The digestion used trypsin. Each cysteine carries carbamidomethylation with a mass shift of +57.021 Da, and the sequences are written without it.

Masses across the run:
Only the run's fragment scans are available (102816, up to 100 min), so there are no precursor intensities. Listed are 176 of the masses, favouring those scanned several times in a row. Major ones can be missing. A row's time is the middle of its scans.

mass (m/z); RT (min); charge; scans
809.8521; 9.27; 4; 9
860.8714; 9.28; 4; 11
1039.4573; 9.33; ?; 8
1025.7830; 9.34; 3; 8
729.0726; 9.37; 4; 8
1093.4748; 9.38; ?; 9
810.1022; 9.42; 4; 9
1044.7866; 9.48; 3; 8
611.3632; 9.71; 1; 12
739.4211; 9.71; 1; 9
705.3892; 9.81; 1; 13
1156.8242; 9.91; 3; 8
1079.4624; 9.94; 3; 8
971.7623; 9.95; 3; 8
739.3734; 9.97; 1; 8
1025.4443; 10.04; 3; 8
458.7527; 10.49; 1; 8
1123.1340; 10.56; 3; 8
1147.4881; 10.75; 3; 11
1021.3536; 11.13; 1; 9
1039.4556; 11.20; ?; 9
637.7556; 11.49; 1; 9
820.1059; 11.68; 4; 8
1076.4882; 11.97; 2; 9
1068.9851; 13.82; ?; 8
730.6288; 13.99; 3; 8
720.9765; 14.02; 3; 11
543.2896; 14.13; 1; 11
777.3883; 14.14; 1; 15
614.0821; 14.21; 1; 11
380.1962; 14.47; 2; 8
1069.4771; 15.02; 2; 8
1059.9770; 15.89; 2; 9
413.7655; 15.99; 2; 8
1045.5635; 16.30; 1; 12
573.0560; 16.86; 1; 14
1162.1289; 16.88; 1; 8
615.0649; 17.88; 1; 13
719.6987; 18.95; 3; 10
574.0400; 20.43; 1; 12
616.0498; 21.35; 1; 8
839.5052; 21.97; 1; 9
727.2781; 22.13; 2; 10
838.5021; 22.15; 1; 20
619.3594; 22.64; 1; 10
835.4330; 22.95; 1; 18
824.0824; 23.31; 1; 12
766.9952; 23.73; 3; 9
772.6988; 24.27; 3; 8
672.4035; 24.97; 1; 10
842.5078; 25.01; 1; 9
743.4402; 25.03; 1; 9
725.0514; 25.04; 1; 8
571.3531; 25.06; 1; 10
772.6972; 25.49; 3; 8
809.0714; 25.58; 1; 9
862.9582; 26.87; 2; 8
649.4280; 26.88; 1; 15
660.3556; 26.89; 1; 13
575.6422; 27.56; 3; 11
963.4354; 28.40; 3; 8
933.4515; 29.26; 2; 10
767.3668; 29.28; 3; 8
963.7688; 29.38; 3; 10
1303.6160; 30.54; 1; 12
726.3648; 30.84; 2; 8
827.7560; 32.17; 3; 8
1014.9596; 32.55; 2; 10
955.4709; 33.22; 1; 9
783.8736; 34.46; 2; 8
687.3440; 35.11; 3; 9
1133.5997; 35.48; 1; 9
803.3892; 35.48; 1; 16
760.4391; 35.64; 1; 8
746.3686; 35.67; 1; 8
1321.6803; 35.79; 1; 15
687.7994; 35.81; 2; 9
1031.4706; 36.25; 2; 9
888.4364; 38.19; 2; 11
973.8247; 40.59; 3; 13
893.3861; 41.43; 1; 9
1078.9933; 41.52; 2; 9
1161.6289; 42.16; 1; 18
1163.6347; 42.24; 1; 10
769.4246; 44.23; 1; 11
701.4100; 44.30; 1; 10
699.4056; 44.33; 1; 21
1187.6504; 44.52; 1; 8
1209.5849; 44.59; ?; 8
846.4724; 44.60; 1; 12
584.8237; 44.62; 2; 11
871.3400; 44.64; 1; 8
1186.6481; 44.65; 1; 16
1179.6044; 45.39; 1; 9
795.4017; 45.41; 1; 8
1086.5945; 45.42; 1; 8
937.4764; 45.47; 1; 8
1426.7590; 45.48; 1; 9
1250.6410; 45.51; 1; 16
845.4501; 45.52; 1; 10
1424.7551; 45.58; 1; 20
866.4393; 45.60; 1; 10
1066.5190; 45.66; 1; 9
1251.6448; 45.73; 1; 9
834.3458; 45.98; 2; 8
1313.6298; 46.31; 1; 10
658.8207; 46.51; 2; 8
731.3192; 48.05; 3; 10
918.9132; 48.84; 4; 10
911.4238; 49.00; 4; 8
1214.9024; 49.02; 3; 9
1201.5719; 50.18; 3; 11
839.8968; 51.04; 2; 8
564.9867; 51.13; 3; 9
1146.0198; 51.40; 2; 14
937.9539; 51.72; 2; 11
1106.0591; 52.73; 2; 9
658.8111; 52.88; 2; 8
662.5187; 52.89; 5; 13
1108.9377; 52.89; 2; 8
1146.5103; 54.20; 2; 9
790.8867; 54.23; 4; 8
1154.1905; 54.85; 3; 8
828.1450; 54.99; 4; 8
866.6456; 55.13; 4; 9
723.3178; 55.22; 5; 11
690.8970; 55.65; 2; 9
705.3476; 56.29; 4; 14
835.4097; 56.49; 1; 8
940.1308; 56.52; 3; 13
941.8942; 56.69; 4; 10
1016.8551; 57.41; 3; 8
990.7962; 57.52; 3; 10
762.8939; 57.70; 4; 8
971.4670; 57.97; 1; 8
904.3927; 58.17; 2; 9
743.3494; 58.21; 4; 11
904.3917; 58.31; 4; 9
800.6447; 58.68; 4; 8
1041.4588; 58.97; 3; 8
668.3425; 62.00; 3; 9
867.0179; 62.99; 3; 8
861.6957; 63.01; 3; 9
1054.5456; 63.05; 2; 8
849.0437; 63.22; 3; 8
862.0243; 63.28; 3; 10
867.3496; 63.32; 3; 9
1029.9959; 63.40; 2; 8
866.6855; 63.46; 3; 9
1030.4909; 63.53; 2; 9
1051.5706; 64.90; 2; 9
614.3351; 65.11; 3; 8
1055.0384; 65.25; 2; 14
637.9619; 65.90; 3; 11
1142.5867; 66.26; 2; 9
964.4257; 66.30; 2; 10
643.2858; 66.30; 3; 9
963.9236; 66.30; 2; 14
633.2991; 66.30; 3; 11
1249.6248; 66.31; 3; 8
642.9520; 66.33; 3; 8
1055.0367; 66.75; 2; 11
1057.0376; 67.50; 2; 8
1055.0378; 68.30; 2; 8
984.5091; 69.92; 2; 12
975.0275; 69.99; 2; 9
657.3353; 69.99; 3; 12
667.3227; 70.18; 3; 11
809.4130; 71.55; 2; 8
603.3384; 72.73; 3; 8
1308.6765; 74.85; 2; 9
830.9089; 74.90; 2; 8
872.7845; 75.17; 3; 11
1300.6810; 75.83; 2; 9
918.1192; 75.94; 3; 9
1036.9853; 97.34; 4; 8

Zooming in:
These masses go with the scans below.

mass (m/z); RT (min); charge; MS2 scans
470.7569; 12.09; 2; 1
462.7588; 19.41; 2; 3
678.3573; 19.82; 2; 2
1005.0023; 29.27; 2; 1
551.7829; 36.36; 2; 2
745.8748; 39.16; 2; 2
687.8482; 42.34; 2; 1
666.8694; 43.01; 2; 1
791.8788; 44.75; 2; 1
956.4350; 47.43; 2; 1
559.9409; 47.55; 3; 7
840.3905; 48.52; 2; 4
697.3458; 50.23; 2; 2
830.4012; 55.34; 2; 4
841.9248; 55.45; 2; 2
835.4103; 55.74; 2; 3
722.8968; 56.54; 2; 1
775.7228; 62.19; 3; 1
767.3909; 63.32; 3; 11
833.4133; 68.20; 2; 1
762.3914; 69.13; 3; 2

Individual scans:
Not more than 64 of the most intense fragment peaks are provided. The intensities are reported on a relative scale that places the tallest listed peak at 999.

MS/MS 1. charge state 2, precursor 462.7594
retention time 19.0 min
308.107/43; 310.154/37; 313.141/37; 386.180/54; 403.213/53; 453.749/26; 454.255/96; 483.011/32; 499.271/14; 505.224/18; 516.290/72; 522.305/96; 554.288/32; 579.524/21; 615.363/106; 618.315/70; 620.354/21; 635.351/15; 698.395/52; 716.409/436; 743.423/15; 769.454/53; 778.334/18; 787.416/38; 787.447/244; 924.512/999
Peptide call: HATVLPMR
Est. probability: 99%
Fragment assignments: b_3 = 310.154 | y_3-NH3 = 386.180 | y_3 = 403.213 | p-H2O++ = 453.749 | y_4-NH3 = 499.271 | y_4 = 516.290 | b_5 = 522.305 | y_5 = 615.363 | y_6-H2O = 698.395 | y_6 = 716.409 | y_7-H2O = 769.454 | y_7 = 787.447 | p = 924.512

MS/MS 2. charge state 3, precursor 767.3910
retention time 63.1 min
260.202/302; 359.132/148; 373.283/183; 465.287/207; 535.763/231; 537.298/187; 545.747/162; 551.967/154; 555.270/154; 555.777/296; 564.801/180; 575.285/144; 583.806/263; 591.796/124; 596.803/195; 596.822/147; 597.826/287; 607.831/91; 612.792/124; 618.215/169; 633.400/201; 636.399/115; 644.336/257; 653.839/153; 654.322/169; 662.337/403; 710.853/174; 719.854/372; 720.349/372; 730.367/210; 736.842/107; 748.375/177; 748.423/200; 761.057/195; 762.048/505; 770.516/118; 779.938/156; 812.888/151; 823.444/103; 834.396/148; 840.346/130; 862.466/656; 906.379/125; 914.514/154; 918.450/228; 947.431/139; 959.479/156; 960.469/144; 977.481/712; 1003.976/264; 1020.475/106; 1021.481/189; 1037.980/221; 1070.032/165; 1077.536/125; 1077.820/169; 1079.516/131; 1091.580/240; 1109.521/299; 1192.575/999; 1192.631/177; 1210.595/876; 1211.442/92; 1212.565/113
Peptide call: IITHPNFN[Deamidated]GNTLDNDIM[Oxidation]LIK
Est. probability: 70%
Also possible: IITHPNFNGN[Deamidated]TLDNDIM[Oxidation]LIK [25%]
The fragments leave the site open.
Fragment assignments (first sequence): y_2 = 260.202 | y_3 = 373.283 | b_4 = 465.287 | b_10++ = 555.270 | y_5 = 633.400 | y_11-H2O++ = 644.336 | b_12++ = 662.337 | b_13-H2O++ = 710.853 | b_13++ = 719.854 | b_13++ isotope = 720.349 | y_13-H2O++ = 730.367 | y_6 = 748.423 | y_14++ = 812.888 | b_7 = 823.444 | b_15++ = 834.396 | y_7 = 862.466 | y_16++ = 918.450 | y_8-H2O = 959.479 | y_8-NH3 = 960.469 | y_8 = 977.481 | b_19++ = 1077.536 | b_10 = 1109.521 | b_11-H2O = 1192.575 | b_11 = 1210.595

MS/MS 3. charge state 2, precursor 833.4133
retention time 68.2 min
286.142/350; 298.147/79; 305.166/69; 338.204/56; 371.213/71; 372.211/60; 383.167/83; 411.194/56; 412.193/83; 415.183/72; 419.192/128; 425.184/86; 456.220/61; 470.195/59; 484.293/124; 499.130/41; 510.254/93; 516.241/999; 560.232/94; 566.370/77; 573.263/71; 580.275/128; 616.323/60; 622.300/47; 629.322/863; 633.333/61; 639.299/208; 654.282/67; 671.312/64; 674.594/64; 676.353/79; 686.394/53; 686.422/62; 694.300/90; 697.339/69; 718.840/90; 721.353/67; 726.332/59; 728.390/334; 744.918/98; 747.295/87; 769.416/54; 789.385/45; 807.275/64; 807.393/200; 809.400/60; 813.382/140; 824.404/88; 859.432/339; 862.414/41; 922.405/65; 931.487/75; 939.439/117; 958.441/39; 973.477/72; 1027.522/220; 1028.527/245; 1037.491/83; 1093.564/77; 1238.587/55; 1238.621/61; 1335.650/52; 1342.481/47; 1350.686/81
Peptide call: [Gln->pyro-Glu]-QILGDEPAMVLPDER
Est. probability: 99%
Fragment assignments: b_3 = 338.204 | internal LGDE = 415.183 | y_3 = 419.192 | b_5 = 510.254 | y_4 = 516.241 | y_5 = 629.322 | b_6 = 639.299 | y_13++ = 721.353 | y_6 = 728.390 | b_8-H2O = 789.385 | b_8 = 807.393 | p-H2O++ = 824.404 | y_7 = 859.432 | y_9 = 1027.522 | y_9 isotope = 1028.527 | b_10 = 1037.491

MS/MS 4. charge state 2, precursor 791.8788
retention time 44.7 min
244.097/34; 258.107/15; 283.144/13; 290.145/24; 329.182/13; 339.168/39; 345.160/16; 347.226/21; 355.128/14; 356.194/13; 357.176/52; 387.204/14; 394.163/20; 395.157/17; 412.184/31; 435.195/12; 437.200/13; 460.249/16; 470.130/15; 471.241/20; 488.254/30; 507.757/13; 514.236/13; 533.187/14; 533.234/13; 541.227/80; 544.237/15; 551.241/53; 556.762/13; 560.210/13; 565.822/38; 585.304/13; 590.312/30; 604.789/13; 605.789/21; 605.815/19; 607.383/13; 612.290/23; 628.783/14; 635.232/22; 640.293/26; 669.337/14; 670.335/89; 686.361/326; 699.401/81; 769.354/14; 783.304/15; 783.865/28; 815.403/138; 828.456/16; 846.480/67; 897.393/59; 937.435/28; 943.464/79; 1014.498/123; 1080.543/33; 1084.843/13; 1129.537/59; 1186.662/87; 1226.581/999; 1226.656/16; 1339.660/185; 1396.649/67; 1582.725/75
Peptide call: ENLPDAQEPLWDR
Est. probability: 99%
Fragment assignments: internal QE = 258.107 | y_2 = 290.145 | a_3 = 329.182 | b_3-H2O = 339.168 | b_3 = 357.176 | internal PDAQ = 412.184 | b_4-NH3 = 437.200 | y_8++ = 507.757 | internal PDAQE = 541.227 | b_5-H2O = 551.241 | y_10-H2O++ = 604.789 | b_6 = 640.293 | y_5-NH3 = 669.337 | y_11++ = 670.335 | y_5 = 686.361 | y_6 = 815.403 | b_8 = 897.393 | y_7 = 943.464 | y_8 = 1014.498 | y_9 = 1129.537 | y_10 = 1226.581 | y_11 = 1339.660

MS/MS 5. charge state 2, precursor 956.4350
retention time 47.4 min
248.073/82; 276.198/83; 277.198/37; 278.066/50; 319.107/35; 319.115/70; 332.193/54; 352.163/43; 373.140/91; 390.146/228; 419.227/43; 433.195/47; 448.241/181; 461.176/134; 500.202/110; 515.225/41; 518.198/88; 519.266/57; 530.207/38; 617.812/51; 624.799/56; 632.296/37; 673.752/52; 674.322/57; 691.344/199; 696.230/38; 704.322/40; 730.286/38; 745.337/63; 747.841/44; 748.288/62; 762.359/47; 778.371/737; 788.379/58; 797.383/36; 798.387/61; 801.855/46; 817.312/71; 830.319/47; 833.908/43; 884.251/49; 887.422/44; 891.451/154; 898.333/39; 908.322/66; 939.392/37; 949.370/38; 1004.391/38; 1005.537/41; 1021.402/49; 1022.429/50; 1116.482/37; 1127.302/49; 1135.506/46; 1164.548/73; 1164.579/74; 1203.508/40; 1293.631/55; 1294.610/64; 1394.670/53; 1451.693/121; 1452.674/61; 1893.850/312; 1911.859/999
Peptide call: CSAAASEASVSCVRATER
Est. probability: 90%
Fragment assignments: b_2 = 248.073 | b_3 = 319.107 | b_4 = 390.146 | b_5 = 461.176 | b_6-H2O = 530.207 | y_12-NH3++ = 674.322 | b_8-H2O = 730.286 | b_15-H2O++ = 745.337 | b_8 = 748.288 | y_15-H2O++ = 788.379 | y_15++ = 797.383 | b_9-H2O = 817.312 | y_7 = 891.451 | y_10 = 1164.579 | y_13 = 1451.693 | p = 1911.859

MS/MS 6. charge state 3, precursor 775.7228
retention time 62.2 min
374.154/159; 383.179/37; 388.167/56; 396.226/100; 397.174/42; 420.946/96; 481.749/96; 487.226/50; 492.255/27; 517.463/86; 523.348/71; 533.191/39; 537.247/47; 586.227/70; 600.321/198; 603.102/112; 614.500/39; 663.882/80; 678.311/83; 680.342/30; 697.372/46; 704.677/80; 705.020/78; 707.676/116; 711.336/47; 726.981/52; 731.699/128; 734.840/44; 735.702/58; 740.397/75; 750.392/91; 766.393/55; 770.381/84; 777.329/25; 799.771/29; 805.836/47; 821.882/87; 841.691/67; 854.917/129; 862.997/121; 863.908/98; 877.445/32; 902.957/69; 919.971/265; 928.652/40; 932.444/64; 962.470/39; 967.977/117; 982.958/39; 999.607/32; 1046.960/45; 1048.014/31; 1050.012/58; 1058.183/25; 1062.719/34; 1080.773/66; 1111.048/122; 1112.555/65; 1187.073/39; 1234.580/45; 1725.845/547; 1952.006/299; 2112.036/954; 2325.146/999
Peptide call: NVCIIPVSAHGTNPASAVMAGMK
Est. probability: 90%
Fragment assignments: b_3 = 374.154 | y_10++ = 481.749 | b_4 = 487.226 | internal PVSAH = 492.255 | y_5 = 537.247 | b_5 = 600.321 | b_6-NH3 = 680.342 | b_6 = 697.372 | b_15++ = 766.393 | y_18-NH3++ = 854.917 | y_19++ = 919.971 | y_10 = 962.470 | y_20-NH3++ = 967.977 | y_21-NH3++ = 1048.014 | y_13 = 1234.580 | y_18 = 1725.845 | y_20 = 1952.006 | y_21 = 2112.036 | p = 2325.146

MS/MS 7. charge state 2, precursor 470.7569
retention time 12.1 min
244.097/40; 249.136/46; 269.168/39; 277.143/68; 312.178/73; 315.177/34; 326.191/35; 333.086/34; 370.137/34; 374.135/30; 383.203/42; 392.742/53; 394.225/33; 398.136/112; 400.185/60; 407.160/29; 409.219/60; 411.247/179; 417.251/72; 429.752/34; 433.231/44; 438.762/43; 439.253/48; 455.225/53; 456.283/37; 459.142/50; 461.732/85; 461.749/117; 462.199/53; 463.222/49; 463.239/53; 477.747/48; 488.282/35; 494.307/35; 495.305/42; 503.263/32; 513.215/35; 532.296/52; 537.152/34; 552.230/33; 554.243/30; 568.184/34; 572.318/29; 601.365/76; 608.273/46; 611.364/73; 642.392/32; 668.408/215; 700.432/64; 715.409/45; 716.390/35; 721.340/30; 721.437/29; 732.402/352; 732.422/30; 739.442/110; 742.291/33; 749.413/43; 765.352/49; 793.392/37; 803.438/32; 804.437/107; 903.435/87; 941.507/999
Compared with scan 1, the neutral mass is about 15.99 Da heavier. Shifted by that mass: scan 1's y_4 to 532.296, y_6 to 732.402, y_7 to 803.438.
Peptide call: HATVLPM[Oxidation]R
Est. probability: 90%
Fragment assignments: b_4 = 409.219 | p-H2O++ = 461.749 | y_4 = 532.296 | y_6-CH4SO = 668.408 | y_6 = 732.402 | y_7-CH4SO = 739.442 | y_7 = 803.438

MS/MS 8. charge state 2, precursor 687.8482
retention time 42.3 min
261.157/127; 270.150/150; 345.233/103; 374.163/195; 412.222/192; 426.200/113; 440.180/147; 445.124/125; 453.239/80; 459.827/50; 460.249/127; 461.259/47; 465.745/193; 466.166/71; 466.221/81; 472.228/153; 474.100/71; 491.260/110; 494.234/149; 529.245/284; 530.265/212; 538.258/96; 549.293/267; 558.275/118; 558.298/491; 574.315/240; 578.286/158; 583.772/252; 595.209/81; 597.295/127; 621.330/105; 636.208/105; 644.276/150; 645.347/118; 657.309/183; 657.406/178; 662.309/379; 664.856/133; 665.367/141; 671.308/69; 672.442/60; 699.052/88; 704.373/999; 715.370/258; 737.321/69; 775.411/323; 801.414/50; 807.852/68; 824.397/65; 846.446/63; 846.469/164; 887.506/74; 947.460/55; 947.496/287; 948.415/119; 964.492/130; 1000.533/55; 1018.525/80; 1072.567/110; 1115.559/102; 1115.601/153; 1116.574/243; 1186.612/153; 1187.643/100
Peptide call: GMAPATAAPFN[Deamidated]GLR
Est. probability: 90%
Fragment assignments: internal PATAA = 412.222 | y_4 = 460.249 | y_9-NH3++ = 465.745 | b_6 = 529.245 | internal PFN[Deamidated]GL = 530.265 | y_11-H2O++ = 549.293 | y_11++ = 558.298 | b_8 = 671.308 | y_6 = 704.373 | y_7 = 775.411 | y_8 = 846.446 | y_9 = 947.496 | y_10-H2O = 1000.533 | y_10 = 1018.525 | y_11 = 1115.601 | y_12 = 1186.612

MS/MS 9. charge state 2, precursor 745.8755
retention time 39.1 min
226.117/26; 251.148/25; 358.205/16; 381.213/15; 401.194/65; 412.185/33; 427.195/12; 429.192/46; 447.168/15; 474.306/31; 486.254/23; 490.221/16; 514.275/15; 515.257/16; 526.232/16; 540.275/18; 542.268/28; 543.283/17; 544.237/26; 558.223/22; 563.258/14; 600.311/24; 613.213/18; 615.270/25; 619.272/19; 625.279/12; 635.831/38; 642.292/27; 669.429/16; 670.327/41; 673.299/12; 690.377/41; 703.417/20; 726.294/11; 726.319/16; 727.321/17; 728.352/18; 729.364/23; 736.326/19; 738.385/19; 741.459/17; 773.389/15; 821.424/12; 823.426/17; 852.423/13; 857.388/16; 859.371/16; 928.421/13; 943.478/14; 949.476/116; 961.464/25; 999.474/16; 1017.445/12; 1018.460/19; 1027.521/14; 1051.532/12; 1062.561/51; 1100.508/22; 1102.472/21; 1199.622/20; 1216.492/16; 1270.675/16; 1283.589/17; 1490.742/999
Peptide call: GYAHLQMTDVISR
Est. probability: 99%
Fragment assignments: y_3-NH3 = 358.205 | b_7++ = 401.194 | b_4 = 429.192 | y_4 = 474.306 | a_5 = 514.275 | b_5 = 542.268 | y_10++ = 600.311 | y_11++ = 635.831 | b_6 = 670.327 | y_6 = 690.377 | y_7 = 821.424 | y_8 = 949.476 | b_9 = 1017.445 | y_9 = 1062.561 | y_10 = 1199.622 | y_11 = 1270.675 | p = 1490.742

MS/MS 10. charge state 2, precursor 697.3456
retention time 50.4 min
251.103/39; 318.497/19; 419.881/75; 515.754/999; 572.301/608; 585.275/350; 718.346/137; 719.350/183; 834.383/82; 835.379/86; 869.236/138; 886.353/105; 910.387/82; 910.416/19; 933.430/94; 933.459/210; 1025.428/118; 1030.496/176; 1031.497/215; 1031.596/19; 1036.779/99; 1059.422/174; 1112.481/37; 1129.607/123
Peptide call: SYLPVDLCAEAR
Est. probability: 90%
Fragment assignments: b_2 = 251.103 | y_9++ = 515.754 | y_10++ = 572.301 | internal PVDLC = 585.275 | y_6 = 719.350 | y_7 = 834.383 | y_7 isotope = 835.379 | y_8 = 933.459 | y_9 = 1030.496 | y_9 isotope = 1031.497

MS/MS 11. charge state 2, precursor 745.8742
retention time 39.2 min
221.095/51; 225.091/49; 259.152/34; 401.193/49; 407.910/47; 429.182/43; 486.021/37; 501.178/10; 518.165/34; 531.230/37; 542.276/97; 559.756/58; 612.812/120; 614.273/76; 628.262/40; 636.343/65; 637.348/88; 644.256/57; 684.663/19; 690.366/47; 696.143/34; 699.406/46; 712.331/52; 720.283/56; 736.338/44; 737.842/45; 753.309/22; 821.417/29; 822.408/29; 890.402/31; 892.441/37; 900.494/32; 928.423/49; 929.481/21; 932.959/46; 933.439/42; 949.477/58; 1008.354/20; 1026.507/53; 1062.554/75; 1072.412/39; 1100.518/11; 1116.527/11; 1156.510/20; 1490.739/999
The same precursor as scan 9 and at about the same time. Shared peaks include scan 9's b_4, b_5, b_7++, y_6, y_7, y_8 and y_9.
Peptide call: GYAHLQMTDVISR
Est. probability: 99%
Fragment assignments: b_2 = 221.095 | b_7++ = 401.193 | b_4 = 429.182 | b_5 = 542.276 | y_6 = 690.366 | y_7 = 821.417 | y_8 = 949.477 | y_9 = 1062.554 | b_10 = 1116.527 | p = 1490.739

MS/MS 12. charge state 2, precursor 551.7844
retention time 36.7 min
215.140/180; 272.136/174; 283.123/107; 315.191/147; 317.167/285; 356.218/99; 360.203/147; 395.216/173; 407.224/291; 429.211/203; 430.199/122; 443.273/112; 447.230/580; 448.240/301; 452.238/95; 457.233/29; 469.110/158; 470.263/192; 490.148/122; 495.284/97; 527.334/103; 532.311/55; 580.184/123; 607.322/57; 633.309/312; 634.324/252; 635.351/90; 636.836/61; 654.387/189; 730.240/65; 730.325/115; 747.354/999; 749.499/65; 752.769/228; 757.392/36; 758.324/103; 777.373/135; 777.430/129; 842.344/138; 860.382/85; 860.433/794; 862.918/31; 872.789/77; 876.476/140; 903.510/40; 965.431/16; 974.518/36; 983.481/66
Peptide call: ELINWSANR
Est. probability: 99%
Fragment assignments: a_2 = 215.140 | y_2-NH3 = 272.136 | b_3 = 356.218 | y_3 = 360.203 | y_4-NH3 = 430.199 | y_4 = 447.230 | b_4 = 470.263 | y_5 = 633.309 | y_6-NH3 = 730.325 | y_6 = 747.354 | y_7 = 860.433

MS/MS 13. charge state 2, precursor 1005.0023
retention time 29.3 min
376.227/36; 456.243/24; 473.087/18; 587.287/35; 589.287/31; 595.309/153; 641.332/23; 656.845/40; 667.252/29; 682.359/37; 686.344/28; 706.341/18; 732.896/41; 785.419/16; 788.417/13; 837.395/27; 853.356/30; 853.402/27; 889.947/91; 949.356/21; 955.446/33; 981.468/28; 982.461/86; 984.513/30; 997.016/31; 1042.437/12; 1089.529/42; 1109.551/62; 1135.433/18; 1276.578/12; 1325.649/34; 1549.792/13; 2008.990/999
Peptide call: VMVEQVVDQKEEPYSTK
Est. probability: 99%
Fragment assignments: internal VEQV = 456.243 | b_5 = 587.287 | y_5 = 595.309 | b_6 = 686.344 | y_6-H2O = 706.341 | b_7 = 785.419 | y_7 = 853.402 | y_15++ = 889.947 | y_16++ = 955.446 | y_9 = 1109.551 | p = 2008.990

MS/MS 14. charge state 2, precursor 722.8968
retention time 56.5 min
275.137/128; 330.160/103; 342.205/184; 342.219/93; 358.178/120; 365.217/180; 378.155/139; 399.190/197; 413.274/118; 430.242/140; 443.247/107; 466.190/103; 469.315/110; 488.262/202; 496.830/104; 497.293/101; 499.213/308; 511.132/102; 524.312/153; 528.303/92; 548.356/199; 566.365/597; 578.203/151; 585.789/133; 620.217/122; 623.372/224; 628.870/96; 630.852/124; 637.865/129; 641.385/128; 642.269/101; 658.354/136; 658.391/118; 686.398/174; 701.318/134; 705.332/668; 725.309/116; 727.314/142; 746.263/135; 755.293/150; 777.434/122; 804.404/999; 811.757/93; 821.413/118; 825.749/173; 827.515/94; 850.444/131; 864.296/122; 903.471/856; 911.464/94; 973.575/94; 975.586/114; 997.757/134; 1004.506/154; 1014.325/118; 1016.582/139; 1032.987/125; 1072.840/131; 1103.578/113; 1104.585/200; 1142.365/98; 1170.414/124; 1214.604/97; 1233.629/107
Peptide call: LVEVTVVDMNGIR
Est. probability: 90%
Fragment assignments: b_3 = 342.205 | b_5-H2O = 524.312 | b_6-H2O = 623.372 | b_6 = 641.385 | y_6 = 705.332 | y_7 = 804.404 | y_8 = 903.471 | y_9 = 1004.506 | y_10 = 1103.578 | y_11-H2O = 1214.604

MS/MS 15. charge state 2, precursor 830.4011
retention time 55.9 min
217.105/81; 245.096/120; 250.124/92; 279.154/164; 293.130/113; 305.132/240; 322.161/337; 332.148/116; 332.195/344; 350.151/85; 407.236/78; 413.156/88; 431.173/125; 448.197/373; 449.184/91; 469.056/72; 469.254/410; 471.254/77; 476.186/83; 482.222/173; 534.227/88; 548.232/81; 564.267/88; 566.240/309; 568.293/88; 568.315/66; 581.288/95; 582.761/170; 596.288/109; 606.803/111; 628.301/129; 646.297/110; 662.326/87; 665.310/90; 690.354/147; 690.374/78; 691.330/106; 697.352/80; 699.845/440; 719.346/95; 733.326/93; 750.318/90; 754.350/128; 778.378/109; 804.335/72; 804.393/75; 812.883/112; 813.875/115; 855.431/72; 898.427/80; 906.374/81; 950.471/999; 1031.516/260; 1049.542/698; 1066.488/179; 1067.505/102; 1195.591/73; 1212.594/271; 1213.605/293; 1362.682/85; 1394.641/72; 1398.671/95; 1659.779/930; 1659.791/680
Peptide call: FNWYVD[Dehydrated]GVEVHNAK
Est. probability: 80%
Also possible: FNWYVDGVE[Dehydrated]VHNAK [5%]; something unlisted [15%]
The fragments leave the site open.
Fragment assignments (first sequence): b_2-NH3 = 245.096 | y_3 = 332.195 | b_3-NH3 = 431.173 | b_3 = 448.197 | y_4 = 469.254 | y_5 = 568.315 | y_11++ = 606.803 | y_12-NH3++ = 691.330 | y_6 = 697.352 | y_12++ = 699.845 | y_9 = 950.471 | y_10-H2O = 1031.516 | y_10 = 1049.542 | y_11-NH3 = 1195.591 | y_11 = 1212.594 | y_11 isotope = 1213.605 | y_12 = 1398.671 | p = 1659.791

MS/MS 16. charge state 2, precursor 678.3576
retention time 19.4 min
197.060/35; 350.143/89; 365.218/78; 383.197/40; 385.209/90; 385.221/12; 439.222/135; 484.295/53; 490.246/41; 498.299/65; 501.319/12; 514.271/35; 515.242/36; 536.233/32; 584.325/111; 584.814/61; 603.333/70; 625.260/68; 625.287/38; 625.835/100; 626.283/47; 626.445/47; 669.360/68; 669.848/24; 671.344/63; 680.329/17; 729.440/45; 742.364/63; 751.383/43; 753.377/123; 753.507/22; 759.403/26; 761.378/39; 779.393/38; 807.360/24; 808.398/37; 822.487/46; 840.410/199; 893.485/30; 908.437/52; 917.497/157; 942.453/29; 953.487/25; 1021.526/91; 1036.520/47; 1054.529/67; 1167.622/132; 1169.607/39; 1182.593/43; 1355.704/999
Peptide call: STLTLSKADYEK
Est. probability: 99%
Fragment assignments: b_4-H2O = 385.209 | y_3 = 439.222 | b_5-H2O = 498.299 | y_4-H2O = 536.233 | y_10++ = 584.325 | b_6 = 603.333 | y_5 = 625.287 | y_11-H2O++ = 625.835 | p-H2O++ = 669.360 | p-NH3++ = 669.848 | y_6 = 753.377 | y_7 = 840.410 | b_9 = 917.497 | y_8 = 953.487 | y_9-H2O = 1036.520 | y_9 = 1054.529 | y_10 = 1167.622 | p = 1355.704

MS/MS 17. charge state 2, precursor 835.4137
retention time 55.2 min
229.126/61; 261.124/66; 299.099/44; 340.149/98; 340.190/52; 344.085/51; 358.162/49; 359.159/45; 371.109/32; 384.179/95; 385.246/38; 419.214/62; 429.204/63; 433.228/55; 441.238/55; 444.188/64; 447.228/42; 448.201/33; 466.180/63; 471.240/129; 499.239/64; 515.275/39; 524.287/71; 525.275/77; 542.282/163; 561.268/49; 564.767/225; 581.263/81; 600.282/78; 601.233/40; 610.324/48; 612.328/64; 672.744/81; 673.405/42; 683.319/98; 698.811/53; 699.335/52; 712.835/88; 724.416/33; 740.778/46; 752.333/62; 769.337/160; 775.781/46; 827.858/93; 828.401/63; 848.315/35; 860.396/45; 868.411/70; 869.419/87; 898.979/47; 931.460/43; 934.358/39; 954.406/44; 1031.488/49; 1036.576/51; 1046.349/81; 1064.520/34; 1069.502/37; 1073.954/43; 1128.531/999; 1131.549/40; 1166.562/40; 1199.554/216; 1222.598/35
Peptide call: ELDLAPYVSTYGADR
Est. probability: 99%
Fragment assignments: internal PY = 261.124 | b_3-H2O = 340.149 | b_3 = 358.162 | b_4 = 471.240 | b_5 = 542.282 | y_10++ = 564.767 | y_5 = 581.263 | y_11++ = 600.282 | y_7-NH3 = 752.333 | y_7 = 769.337 | y_8 = 868.411 | y_9 = 1031.488 | y_10 = 1128.531 | y_11 = 1199.554

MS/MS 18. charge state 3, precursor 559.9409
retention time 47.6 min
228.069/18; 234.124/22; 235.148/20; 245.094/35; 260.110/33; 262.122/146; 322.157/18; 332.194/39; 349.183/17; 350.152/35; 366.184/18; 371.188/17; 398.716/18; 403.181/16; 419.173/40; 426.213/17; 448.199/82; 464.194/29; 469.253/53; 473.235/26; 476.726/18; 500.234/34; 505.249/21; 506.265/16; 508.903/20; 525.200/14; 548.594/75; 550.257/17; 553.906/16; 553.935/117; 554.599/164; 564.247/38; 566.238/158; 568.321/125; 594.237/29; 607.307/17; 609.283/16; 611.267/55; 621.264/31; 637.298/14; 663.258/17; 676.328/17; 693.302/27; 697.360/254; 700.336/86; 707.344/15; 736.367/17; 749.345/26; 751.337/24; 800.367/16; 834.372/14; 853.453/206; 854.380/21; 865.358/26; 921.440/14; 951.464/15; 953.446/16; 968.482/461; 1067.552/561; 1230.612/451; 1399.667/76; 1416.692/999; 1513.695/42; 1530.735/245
Peptide call: FNWYVDGVEVHNAK
Est. probability: 99%
Fragment assignments: a_2 = 234.124 | b_2-NH3 = 245.094 | b_2 = 262.122 | internal WY-CO = 322.157 | y_3 = 332.194 | y_6++ = 349.183 | internal WY = 350.152 | y_7++ = 398.716 | b_3 = 448.199 | internal NWY = 464.194 | y_4 = 469.253 | p-H2O+++ = 553.935 | internal WYVD = 564.247 | y_5 = 568.321 | b_4-NH3 = 594.237 | b_4 = 611.267 | b_5-NH3 = 693.302 | y_6 = 697.360 | y_12-NH3++ = 700.336 | y_8 = 853.453 | b_7-NH3 = 865.358 | y_9 = 968.482 | y_10 = 1067.552 | y_11 = 1230.612 | y_12-NH3 = 1399.667 | y_12 = 1416.692 | b_13-H2O = 1513.695 | y_13 = 1530.735

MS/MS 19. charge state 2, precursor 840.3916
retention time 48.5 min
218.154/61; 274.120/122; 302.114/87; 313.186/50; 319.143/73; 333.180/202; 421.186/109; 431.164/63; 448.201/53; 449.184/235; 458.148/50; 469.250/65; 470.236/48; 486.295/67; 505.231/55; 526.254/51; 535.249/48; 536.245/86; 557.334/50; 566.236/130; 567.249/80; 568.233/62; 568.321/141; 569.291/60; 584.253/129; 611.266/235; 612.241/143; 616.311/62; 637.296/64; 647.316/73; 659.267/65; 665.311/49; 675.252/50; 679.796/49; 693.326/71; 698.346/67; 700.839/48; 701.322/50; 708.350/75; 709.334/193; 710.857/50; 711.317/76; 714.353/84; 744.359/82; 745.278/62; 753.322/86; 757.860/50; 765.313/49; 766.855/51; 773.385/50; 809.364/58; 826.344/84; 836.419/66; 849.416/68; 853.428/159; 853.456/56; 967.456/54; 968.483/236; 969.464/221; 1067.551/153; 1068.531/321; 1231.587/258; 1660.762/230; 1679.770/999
Peptide call: FN[Deamidated]WYVDGVEVHN[Deamidated]AK
Est. probability: 98%
Fragment assignments: y_2 = 218.154 | y_3 = 333.180 | a_3 = 421.186 | b_3-H2O = 431.164 | b_3 = 449.184 | y_4 = 470.236 | y_10-NH3++ = 526.254 | a_4 = 584.253 | b_4 = 612.241 | y_11++ = 616.311 | b_11-H2O++ = 665.311 | y_6 = 698.346 | y_12-NH3++ = 700.839 | y_12++ = 709.334 | b_5 = 711.317 | y_13-H2O++ = 757.860 | y_13++ = 766.855 | b_6 = 826.344 | y_8-H2O = 836.419 | y_9 = 969.464 | y_10 = 1068.531 | y_11 = 1231.587 | p = 1679.770

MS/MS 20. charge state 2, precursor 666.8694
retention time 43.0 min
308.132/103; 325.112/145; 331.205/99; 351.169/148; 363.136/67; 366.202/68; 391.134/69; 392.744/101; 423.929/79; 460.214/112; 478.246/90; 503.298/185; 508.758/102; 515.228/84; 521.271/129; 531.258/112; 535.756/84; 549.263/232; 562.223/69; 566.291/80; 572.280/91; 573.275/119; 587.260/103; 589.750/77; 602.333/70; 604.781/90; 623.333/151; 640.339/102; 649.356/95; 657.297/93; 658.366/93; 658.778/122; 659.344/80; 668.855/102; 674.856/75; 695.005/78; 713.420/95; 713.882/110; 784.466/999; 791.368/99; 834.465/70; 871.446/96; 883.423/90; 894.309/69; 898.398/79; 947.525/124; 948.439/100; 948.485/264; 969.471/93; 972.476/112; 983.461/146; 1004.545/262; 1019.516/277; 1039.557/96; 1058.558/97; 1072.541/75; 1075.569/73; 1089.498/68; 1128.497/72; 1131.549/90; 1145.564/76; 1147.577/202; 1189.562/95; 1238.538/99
Peptide call: GIASGYPLAGVATR
Est. probability: 85%
Also possible: something unlisted [15%]
Fragment assignments: y_8++ = 392.744 | y_5 = 503.298 | a_6 = 521.271 | b_6-H2O = 531.258 | b_6 = 549.263 | y_8 = 784.466 | y_9 = 947.525 | y_10 = 1004.545 | b_12-H2O = 1039.557

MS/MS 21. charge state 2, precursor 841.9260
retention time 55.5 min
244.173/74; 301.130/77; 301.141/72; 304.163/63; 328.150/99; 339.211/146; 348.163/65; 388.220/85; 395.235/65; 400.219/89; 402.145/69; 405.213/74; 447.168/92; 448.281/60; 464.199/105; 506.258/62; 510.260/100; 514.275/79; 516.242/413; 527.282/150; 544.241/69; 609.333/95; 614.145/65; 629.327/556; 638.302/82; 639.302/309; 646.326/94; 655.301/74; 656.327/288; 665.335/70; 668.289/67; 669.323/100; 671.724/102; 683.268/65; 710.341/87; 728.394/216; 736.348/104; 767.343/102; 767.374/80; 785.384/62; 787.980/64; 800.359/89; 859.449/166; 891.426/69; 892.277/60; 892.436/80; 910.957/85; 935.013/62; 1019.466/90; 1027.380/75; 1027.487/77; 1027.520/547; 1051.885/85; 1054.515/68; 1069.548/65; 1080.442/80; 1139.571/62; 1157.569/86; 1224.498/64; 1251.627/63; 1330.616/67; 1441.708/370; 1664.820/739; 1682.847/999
Compared with scan 3, this peptide measures about 17.03 Da heavier. Shared peaks include scan 3's y_4, y_5, y_6, y_7 and y_9. Shifted by that mass: scan 3's b_5 to 527.282, b_6 to 656.327, b_10 to 1054.515.
Peptide call: QILGDEPAMVLPDER
Est. probability: 99%
Fragment assignments: y_2 = 304.163 | b_4-NH3 = 395.235 | b_5-NH3 = 510.260 | y_9++ = 514.275 | y_4 = 516.242 | b_5 = 527.282 | y_5 = 629.327 | b_6-H2O = 638.302 | b_6-NH3 = 639.302 | b_6 = 656.327 | y_6 = 728.394 | b_7-NH3 = 736.348 | y_7 = 859.449 | y_9 = 1027.520 | b_10 = 1054.515 | y_13 = 1441.708 | p = 1682.847

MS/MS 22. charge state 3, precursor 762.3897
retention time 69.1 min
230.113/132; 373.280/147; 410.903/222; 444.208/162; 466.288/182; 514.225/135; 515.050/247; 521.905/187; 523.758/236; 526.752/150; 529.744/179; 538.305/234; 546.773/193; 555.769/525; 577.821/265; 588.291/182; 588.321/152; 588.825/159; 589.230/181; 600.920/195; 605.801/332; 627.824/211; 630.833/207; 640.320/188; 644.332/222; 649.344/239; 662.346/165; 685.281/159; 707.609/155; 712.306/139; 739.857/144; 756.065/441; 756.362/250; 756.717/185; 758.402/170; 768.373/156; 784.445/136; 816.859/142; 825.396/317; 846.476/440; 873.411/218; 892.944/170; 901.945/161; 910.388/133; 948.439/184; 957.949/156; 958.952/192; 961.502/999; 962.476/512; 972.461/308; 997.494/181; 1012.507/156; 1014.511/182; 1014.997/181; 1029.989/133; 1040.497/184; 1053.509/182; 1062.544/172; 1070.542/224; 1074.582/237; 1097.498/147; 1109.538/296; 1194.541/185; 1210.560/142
Peptide call: not identified

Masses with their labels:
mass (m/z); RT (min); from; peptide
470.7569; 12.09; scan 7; HATVLPM[Oxidation]R
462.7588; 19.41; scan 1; HATVLPMR
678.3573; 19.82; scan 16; STLTLSKADYEK
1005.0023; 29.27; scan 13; VMVEQVVDQKEEPYSTK
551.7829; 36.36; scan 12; ELINWSANR
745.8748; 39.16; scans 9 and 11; GYAHLQMTDVISR
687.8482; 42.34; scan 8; GMAPATAAPFN[Deamidated]GLR
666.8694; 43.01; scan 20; GIASGYPLAGVATR
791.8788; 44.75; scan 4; ENLPDAQEPLWDR
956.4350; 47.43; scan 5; CSAAASEASVSCVRATER
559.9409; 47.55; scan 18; FNWYVDGVEVHNAK
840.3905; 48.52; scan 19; FN[Deamidated]WYVDGVEVHN[Deamidated]AK
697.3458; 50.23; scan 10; SYLPVDLCAEAR
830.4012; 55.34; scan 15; FNWYVD[Dehydrated]GVEVHNAK (site uncertain)
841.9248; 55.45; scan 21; QILGDEPAMVLPDER
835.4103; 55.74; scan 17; ELDLAPYVSTYGADR
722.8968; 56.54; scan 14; LVEVTVVDMNGIR
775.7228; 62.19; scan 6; NVCIIPVSAHGTNPASAVMAGMK
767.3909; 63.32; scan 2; IITHPNFN[Deamidated]GNTLDNDIM[Oxidation]LIK (site uncertain)
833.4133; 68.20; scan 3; [Gln->pyro-Glu]-QILGDEPAMVLPDER
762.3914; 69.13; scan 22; unknown